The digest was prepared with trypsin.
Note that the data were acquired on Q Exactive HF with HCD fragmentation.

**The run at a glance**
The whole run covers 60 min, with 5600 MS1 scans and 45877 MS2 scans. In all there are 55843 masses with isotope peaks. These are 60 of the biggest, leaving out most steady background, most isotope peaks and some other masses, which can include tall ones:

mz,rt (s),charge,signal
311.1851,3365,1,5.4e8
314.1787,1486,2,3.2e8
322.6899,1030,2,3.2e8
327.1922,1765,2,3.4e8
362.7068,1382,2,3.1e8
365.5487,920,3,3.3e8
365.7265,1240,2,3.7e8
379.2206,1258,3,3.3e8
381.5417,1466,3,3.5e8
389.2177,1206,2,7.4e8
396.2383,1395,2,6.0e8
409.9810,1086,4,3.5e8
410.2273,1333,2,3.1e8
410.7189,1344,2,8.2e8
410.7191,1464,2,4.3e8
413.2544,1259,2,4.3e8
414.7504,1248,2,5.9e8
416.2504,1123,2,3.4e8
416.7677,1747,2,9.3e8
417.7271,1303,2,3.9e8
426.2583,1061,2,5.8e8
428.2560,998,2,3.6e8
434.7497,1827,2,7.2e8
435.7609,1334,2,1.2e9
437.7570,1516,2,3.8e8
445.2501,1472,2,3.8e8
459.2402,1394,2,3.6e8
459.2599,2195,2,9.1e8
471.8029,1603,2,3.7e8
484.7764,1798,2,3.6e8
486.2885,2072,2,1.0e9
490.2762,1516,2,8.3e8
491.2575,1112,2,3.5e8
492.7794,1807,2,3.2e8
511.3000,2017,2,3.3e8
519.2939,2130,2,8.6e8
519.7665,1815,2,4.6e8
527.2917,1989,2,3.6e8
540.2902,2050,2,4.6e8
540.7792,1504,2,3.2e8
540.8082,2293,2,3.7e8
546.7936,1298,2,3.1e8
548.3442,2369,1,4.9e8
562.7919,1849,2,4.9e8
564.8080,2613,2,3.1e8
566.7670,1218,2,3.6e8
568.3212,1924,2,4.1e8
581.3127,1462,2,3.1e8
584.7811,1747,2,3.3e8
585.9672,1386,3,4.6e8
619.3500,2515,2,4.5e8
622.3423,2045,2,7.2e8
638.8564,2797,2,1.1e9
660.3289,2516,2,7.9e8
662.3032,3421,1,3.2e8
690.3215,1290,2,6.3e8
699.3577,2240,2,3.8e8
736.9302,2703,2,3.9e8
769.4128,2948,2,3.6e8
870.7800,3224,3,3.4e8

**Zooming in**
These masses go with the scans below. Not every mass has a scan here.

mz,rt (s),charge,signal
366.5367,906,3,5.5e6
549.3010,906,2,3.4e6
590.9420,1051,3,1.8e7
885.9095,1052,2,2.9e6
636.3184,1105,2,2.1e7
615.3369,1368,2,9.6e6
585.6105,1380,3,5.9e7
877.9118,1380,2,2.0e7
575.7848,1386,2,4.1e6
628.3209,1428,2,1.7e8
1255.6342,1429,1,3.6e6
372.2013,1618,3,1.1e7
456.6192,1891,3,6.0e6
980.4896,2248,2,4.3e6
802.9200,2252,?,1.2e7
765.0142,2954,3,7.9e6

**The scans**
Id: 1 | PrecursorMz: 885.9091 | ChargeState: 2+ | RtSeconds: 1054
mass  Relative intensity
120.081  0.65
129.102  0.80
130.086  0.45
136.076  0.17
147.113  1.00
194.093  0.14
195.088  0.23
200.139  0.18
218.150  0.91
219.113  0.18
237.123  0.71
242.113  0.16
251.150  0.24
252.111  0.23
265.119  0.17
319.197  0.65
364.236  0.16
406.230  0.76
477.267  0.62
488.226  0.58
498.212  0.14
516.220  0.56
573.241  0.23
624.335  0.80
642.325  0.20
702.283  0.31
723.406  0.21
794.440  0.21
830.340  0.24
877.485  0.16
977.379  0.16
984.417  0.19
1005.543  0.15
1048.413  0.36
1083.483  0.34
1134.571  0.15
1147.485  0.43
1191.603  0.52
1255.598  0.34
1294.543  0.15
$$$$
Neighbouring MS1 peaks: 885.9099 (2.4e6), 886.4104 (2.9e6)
Peak labels:
| m/z | ion |
|---|---|
| 120.08 | Imm-F |
| 129.10 | y1-H2O |
| 130.09 | y1-NH3 |
| 136.08 | Imm-Y |
| 147.11 | y1 |
| 195.09 | internal GH |
| 200.14 | y2-H2O |
| 218.15 | y2 |
| 219.11 | internal FA |
| 237.12 | a2 |
| 252.11 | internal GGH |
| 265.12 | b2 |
| 319.20 | y3 |
| 406.23 | y4 |
| 477.27 | y5 |
| 488.23 | a5 |
| 498.21 | b5-H2O |
| 516.22 | b5 |
| 573.24 | b6 |
| 624.34 | y6 |
| 702.28 | b7 |
| 723.41 | y7 |
| 794.44 | y8 |
| 830.34 | b8 |
| 977.38 | b9 |
| 984.42 | b10-CH4SO |
| 1048.41 | b10 |
| 1083.48 | b11-CH4SO |
| 1134.57 | y11-CH4SO |
| 1147.49 | b11 |
| 1191.60 | y12-CH4SO |
| 1255.60 | y12 |
| 1294.54 | b12 |
Peptide: TYGGHGEQM[+15.9949]AVFASTAK
Estimated probability: 99%

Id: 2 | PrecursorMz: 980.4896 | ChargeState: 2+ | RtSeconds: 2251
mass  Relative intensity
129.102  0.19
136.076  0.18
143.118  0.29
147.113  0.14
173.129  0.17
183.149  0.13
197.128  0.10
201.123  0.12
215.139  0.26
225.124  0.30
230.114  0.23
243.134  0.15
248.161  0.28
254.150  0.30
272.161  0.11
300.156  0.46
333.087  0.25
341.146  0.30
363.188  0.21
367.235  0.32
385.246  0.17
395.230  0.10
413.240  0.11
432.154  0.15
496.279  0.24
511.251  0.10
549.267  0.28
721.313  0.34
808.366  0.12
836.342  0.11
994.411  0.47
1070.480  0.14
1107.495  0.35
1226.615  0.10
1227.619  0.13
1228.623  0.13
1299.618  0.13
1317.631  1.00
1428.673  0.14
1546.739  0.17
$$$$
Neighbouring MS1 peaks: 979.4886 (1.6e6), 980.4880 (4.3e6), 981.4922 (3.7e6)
Peak labels:
| m/z | ion |
|---|---|
| 129.10 | y1-H2O |
| 147.11 | y1 |
| 215.14 | a2 |
| 225.12 | b2-H2O |
| 230.11 | internal TQ |
| 243.13 | b2 |
| 248.16 | y2 |
| 272.16 | a3 |
| 300.16 | b3 |
| 363.19 | y3 |
| 385.25 | a4 |
| 395.23 | b4-H2O |
| 413.24 | b4 |
| 496.28 | b5-H2O |
| 721.31 | y6 |
| 836.34 | y7 |
| 994.41 | y9 |
| 1107.50 | y10 |
| 1299.62 | y12-H2O |
| 1317.63 | y12 |
| 1428.67 | y13-NH3 |
| 1546.74 | y14 |
Peptide: ELGITQPILGTDGWDDTK with an M+1 precursor
Estimated probability: 98%

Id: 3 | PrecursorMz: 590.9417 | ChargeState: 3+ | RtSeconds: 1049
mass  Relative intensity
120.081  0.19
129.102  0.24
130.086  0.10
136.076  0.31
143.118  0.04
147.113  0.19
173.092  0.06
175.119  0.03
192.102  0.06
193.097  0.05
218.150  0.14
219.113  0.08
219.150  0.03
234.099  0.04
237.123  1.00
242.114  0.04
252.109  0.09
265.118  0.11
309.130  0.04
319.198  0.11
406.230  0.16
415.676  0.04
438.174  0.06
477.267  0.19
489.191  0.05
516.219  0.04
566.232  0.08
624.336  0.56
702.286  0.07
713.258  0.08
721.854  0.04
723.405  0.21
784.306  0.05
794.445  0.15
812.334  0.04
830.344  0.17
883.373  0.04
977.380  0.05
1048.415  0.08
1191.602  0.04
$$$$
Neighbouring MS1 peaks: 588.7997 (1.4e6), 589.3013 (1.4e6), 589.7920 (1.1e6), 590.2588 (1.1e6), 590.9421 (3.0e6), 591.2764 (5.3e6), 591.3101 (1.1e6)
Same neutral mass as scan 1, at another charge and at about the same time. Recurring here: that scan's y1, y2, y3, y4, y5, y6, y7 and y8.
Peak labels:
| m/z | ion |
|---|---|
| 120.08 | Imm-F |
| 129.10 | y1-H2O |
| 130.09 | y1-NH3 |
| 136.08 | Imm-Y |
| 147.11 | y1 |
| 173.09 | internal TA |
| 218.15 | y2 |
| 219.11 | internal FA |
| 237.12 | a2 |
| 252.11 | internal GGH |
| 265.12 | b2 |
| 309.13 | internal GGHG |
| 319.20 | y3 |
| 406.23 | y4 |
| 415.68 | b8(2+) |
| 477.27 | y5 |
| 489.19 | b9(2+) |
| 516.22 | b5 |
| 624.34 | y6 |
| 702.29 | b7 |
| 723.41 | y7 |
| 794.45 | y8 |
| 812.33 | b8-H2O |
| 830.34 | b8 |
| 977.38 | b9 |
| 1048.42 | b10 |
| 1191.60 | y12-CH4SO |
Peptide: TYGGHGEQM[+15.9949]AVFASTAK
Estimated probability: 99%

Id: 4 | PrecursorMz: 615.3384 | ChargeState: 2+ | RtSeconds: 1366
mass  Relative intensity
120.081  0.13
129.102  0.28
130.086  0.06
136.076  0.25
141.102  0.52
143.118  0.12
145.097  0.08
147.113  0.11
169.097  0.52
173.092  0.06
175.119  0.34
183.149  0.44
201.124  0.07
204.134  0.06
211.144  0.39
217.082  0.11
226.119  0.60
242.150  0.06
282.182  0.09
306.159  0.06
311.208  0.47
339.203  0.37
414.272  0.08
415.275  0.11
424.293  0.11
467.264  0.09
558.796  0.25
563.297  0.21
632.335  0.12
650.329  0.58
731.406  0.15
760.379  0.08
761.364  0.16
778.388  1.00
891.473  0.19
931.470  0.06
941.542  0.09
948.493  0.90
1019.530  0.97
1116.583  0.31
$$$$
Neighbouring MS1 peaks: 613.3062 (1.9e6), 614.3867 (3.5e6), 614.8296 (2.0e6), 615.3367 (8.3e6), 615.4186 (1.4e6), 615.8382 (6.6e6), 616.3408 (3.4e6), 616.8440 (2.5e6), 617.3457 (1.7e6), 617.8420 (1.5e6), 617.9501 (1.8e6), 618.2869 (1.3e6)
Peak labels:
| m/z | ion |
|---|---|
| 141.10 | internal PA-CO |
| 169.10 | internal PA |
| 175.12 | y1 |
| 183.15 | a2 |
| 201.12 | internal TV |
| 211.14 | b2 |
| 226.12 | internal PAG |
| 242.15 | internal IQ |
| 282.18 | b3 |
| 306.16 | y2 |
| 311.21 | a4 |
| 339.20 | b4 |
| 467.26 | internal PAGIQ |
| 558.80 | y11(2+) |
| 563.30 | y5 |
| 650.33 | y6 |
| 760.38 | y7-H2O |
| 761.36 | y7-NH3 |
| 778.39 | y7 |
| 891.47 | y8 |
| 931.47 | y9-NH3 |
| 948.49 | y9 |
| 1019.53 | y10 |
| 1116.58 | y11 |
Peptide: IPAGIQSGTVMR
Estimated probability: 99%

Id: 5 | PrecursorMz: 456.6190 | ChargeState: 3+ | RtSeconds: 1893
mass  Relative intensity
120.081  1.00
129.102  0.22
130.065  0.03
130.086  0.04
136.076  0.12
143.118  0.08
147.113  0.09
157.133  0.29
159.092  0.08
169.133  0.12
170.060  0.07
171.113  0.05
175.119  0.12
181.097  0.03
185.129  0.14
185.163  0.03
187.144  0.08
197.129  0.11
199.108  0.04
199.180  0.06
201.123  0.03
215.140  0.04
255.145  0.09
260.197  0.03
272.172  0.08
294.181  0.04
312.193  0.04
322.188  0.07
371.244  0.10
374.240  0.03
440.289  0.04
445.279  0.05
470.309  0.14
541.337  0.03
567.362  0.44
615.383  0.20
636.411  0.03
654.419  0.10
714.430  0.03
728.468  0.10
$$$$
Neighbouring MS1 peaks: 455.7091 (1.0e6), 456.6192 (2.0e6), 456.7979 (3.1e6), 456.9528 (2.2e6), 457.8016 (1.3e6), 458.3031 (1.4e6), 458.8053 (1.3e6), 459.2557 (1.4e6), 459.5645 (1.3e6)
Peak labels:
| m/z | ion |
|---|---|
| 120.08 | Imm-F |
| 171.11 | internal PT-CO |
| 175.12 | y1 |
| 181.10 | internal PT-H2O |
| 187.14 | a2 |
| 197.13 | b2-H2O |
| 199.11 | internal PT |
| 215.14 | b2 |
| 255.15 | y2-NH3 |
| 272.17 | y2 |
| 294.18 | internal PTI-H2O |
| 312.19 | internal PTI |
| 371.24 | y3 |
| 440.29 | b4 |
| 470.31 | y4 |
| 541.34 | b5 |
| 567.36 | y5 |
| 636.41 | b6-H2O |
| 654.42 | b6 |
| 714.43 | y6 |
Peptide: TLKPTIFPVVPR
Estimated probability: 99%

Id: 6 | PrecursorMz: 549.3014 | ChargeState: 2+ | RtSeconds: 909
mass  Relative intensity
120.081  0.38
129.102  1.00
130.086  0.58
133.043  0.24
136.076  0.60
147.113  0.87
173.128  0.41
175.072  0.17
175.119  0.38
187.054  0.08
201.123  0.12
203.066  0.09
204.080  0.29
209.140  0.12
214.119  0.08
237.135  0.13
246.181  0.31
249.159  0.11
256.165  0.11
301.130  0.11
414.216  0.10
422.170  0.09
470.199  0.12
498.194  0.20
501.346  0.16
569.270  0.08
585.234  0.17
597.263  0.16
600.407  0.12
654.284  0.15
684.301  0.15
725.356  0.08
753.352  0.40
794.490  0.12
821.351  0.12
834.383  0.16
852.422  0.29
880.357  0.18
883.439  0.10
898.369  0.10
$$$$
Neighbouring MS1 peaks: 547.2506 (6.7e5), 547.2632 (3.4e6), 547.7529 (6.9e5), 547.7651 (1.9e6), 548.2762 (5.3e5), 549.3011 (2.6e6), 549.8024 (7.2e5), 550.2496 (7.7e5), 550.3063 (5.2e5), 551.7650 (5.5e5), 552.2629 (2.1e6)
Peak labels:
| m/z | ion |
|---|---|
| 129.10 | y1-H2O |
| 130.09 | y1-NH3 |
| 147.11 | y1 |
| 175.07 | a2 |
| 203.07 | b2 |
| 246.18 | y2 |
| 256.17 | internal VGV |
| 470.20 | a5 |
| 498.19 | b5 |
| 569.27 | a6 |
| 597.26 | b6 |
| 600.41 | y6 |
| 654.28 | b7 |
| 725.36 | a8 |
| 753.35 | b8 |
| 794.49 | y8 |
| 852.42 | b9 |
Peptide: DSTGHVGVVVK
Estimated probability: 99%

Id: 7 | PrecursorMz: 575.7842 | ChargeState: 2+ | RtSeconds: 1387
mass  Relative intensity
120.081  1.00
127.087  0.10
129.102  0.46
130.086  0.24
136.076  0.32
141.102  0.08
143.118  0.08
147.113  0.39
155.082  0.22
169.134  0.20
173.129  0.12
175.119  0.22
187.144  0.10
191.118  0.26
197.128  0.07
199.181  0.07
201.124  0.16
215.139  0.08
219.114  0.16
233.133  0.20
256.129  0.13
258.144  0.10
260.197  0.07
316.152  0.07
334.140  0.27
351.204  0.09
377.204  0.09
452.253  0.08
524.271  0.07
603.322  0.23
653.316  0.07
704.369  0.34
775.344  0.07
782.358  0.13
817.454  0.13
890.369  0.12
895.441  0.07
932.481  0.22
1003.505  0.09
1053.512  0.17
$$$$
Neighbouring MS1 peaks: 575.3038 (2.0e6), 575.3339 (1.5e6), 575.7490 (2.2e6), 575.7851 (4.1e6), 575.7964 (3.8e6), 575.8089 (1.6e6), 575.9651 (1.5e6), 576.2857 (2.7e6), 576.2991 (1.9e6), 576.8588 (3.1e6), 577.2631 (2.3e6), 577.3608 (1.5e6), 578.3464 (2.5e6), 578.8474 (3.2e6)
Peak labels:
| m/z | ion |
|---|---|
| 120.08 | Imm-F |
| 127.09 | a2 |
| 129.10 | y1-H2O |
| 130.09 | y1-NH3 |
| 147.11 | y1 |
| 155.08 | b2 |
| 187.14 | internal TI-CO |
| 197.13 | internal TI-H2O |
| 215.14 | internal TI |
| 256.13 | b3 |
| 258.14 | y2-H2O |
| 351.20 | b4-H2O |
| 377.20 | y3 |
| 524.27 | y4 |
| 653.32 | y5 |
| 782.36 | y6 |
| 895.44 | y7 |
| 1053.51 | y9 |
Peptide: PGTIEEFTEK
Estimated probability: 99%

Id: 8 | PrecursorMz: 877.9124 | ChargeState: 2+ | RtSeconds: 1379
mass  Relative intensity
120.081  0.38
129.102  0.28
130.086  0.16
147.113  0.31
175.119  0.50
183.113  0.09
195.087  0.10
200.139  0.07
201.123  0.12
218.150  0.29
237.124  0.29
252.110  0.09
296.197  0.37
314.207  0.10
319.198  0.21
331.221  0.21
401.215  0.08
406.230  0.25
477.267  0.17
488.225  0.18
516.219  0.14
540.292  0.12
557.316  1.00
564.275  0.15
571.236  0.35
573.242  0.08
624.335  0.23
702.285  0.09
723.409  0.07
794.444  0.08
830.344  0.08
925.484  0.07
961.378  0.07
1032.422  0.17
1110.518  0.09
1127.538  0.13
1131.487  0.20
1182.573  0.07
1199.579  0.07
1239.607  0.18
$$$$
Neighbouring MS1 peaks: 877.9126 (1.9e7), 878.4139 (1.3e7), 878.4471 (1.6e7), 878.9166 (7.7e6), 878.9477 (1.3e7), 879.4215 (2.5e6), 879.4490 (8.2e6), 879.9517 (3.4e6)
Compared with scan 3, this peptide measures about 15.99 Da lighter. The peaks in common include that scan's y1, y2, y3, y4, y5, y6, y7 and y8. Moved by the same mass: that scan's b9 to 961.38, b10 to 1032.42.
Peak labels:
| m/z | ion |
|---|---|
| 120.08 | Imm-F |
| 129.10 | y1-H2O |
| 130.09 | y1-NH3 |
| 147.11 | y1 |
| 195.09 | internal GH |
| 200.14 | y2-H2O |
| 201.12 | y2-NH3 |
| 218.15 | y2 |
| 237.12 | a2 |
| 252.11 | internal GGH |
| 319.20 | y3 |
| 406.23 | y4 |
| 477.27 | y5 |
| 488.23 | a5 |
| 516.22 | b5 |
| 573.24 | b6 |
| 624.34 | y6 |
| 702.29 | b7 |
| 723.41 | y7 |
| 794.44 | y8 |
| 830.34 | b8 |
| 925.48 | y9 |
| 961.38 | b9 |
| 1032.42 | b10 |
| 1131.49 | b11 |
| 1182.57 | y11 |
| 1239.61 | y12 |
Peptide: TYGGHGEQMAVFASTAK
Estimated probability: 99%

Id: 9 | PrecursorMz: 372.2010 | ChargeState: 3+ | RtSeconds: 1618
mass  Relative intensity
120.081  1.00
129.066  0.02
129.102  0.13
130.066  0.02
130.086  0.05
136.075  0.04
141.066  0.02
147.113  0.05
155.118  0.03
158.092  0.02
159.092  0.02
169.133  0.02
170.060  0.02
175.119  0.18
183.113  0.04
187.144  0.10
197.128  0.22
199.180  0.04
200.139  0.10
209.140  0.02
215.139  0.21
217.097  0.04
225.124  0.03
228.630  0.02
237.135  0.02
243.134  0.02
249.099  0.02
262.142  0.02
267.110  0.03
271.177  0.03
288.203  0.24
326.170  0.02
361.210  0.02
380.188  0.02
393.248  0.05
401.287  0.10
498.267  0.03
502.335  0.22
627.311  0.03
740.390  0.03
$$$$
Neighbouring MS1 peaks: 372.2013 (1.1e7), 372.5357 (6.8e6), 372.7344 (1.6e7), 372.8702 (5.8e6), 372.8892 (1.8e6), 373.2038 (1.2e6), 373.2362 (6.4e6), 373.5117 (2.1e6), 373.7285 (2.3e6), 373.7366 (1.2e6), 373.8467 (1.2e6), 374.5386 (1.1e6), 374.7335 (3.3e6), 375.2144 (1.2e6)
Peak labels: none made
Peptide: unassigned

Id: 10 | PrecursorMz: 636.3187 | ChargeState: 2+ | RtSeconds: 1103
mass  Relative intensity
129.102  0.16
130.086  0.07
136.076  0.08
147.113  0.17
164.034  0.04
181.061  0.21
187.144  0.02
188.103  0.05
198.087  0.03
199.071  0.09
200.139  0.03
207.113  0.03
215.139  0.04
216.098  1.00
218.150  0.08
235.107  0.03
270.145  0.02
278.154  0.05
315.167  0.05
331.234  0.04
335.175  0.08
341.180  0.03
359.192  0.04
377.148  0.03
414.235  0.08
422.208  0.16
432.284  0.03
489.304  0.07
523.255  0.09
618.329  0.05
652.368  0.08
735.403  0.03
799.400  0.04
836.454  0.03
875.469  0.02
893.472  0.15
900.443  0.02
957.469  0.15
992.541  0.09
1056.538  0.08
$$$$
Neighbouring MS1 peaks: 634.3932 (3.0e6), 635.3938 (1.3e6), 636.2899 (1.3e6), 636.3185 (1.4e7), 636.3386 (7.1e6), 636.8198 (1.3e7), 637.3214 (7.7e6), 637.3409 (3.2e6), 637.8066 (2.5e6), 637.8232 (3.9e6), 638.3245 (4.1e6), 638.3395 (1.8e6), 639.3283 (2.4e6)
Peak labels:
| m/z | ion |
|---|---|
| 129.10 | y1-H2O |
| 130.09 | y1-NH3 |
| 136.08 | Imm-Y |
| 147.11 | y1 |
| 187.14 | internal TL-CO |
| 188.10 | a2 |
| 198.09 | b2-H2O |
| 199.07 | b2-NH3 |
| 200.14 | y2-H2O |
| 215.14 | internal TL |
| 216.10 | b2 |
| 218.15 | y2 |
| 315.17 | b3 |
| 331.23 | y3 |
| 432.28 | y4 |
| 489.30 | y5 |
| 652.37 | y6 |
| 735.40 | y7-CH4SO |
| 799.40 | y7 |
| 836.45 | y8-CH4SO |
| 893.47 | y9-CH4SO |
| 900.44 | y8 |
| 957.47 | y9 |
| 992.54 | y10-CH4SO |
| 1056.54 | y10 |
Peptide: SQVGTM[+15.9949]YGTLAK
Estimated probability: 99%

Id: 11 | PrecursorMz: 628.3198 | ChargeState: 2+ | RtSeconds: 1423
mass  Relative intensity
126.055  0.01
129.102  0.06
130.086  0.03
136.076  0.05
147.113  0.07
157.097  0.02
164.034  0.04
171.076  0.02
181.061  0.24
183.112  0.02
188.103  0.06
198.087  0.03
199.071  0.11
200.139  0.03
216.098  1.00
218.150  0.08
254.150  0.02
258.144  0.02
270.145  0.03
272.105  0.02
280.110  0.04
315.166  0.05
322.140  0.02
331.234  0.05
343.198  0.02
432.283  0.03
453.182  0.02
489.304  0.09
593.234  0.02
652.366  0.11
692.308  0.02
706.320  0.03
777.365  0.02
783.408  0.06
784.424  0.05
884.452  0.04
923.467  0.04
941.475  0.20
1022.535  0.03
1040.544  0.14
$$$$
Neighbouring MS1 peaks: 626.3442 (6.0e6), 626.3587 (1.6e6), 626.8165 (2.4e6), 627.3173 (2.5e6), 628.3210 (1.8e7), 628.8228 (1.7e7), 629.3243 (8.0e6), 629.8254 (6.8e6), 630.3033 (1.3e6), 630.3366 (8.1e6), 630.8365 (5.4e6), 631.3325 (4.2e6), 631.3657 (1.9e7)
Against scan 10, the neutral mass is about 16.00 Da lighter. The peaks in common include that scan's b2, b3, y1, y2, y3, y4, y5 and y6. Moved by the same mass: that scan's y7 to 783.41, y8 to 884.45, y9 to 941.48, y10 to 1040.54.
Peak labels:
| m/z | ion |
|---|---|
| 129.10 | y1-H2O |
| 130.09 | y1-NH3 |
| 136.08 | Imm-Y |
| 147.11 | y1 |
| 157.10 | internal VG |
| 188.10 | a2 |
| 198.09 | b2-H2O |
| 199.07 | b2-NH3 |
| 200.14 | y2-H2O |
| 216.10 | b2 |
| 218.15 | y2 |
| 258.14 | internal VGT |
| 315.17 | b3 |
| 322.14 | internal YGT |
| 331.23 | y3 |
| 343.20 | internal GTLA |
| 432.28 | y4 |
| 453.18 | internal GTMY |
| 489.30 | y5 |
| 652.37 | y6 |
| 783.41 | y7 |
| 884.45 | y8 |
| 923.47 | y9-H2O |
| 941.48 | y9 |
| 1022.54 | y10-H2O |
| 1040.54 | y10 |
Peptide: SQVGTMYGTLAK
Estimated probability: 99%

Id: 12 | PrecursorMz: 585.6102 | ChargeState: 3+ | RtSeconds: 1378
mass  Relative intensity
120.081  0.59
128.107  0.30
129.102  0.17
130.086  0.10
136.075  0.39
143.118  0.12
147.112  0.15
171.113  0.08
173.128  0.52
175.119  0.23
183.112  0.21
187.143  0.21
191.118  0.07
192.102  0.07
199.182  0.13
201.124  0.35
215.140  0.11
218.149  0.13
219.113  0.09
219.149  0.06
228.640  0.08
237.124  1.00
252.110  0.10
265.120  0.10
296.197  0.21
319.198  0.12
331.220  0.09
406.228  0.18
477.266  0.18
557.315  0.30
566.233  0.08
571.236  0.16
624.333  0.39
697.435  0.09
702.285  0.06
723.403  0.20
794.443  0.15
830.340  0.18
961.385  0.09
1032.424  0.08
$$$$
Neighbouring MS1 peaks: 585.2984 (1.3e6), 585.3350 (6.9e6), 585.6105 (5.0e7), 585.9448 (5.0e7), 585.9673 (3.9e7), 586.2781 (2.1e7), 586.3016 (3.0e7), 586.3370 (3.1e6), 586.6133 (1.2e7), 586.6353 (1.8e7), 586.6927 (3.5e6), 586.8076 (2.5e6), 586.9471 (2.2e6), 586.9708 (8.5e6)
The same neutral mass as scan 8, at another charge and at about the same time. Recurring here: that scan's y1, y2, y3, y4, y5, y6, y7 and y8.
Peak labels:
| m/z | ion |
|---|---|
| 120.08 | Imm-F |
| 129.10 | y1-H2O |
| 130.09 | y1-NH3 |
| 136.08 | Imm-Y |
| 143.12 | internal AV-CO |
| 147.11 | y1 |
| 171.11 | internal AV |
| 191.12 | internal FA-CO |
| 201.12 | y2-NH3 |
| 218.15 | y2 |
| 219.11 | internal FA |
| 237.12 | a2 |
| 252.11 | internal GGH |
| 265.12 | b2 |
| 319.20 | y3 |
| 406.23 | y4 |
| 477.27 | y5 |
| 624.33 | y6 |
| 702.29 | b7 |
| 723.40 | y7 |
| 794.44 | y8 |
| 830.34 | b8 |
| 961.39 | b9 |
| 1032.42 | b10 |
Peptide: TYGGHGEQMAVFASTAK
Estimated probability: 99%

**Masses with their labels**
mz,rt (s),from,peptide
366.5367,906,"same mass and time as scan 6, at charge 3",DSTGHVGVVVK
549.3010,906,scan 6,DSTGHVGVVVK
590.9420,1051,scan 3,TYGGHGEQM[+15.9949]AVFASTAK
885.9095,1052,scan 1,TYGGHGEQM[+15.9949]AVFASTAK
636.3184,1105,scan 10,SQVGTM[+15.9949]YGTLAK
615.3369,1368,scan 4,IPAGIQSGTVMR
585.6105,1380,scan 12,TYGGHGEQMAVFASTAK
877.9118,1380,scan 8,TYGGHGEQMAVFASTAK
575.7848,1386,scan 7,PGTIEEFTEK
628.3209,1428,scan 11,SQVGTMYGTLAK
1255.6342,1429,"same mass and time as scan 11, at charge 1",SQVGTMYGTLAK
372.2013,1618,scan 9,unassigned
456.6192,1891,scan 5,TLKPTIFPVVPR
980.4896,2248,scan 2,ELGITQPILGTDGWDDTK with an M+1 precursor
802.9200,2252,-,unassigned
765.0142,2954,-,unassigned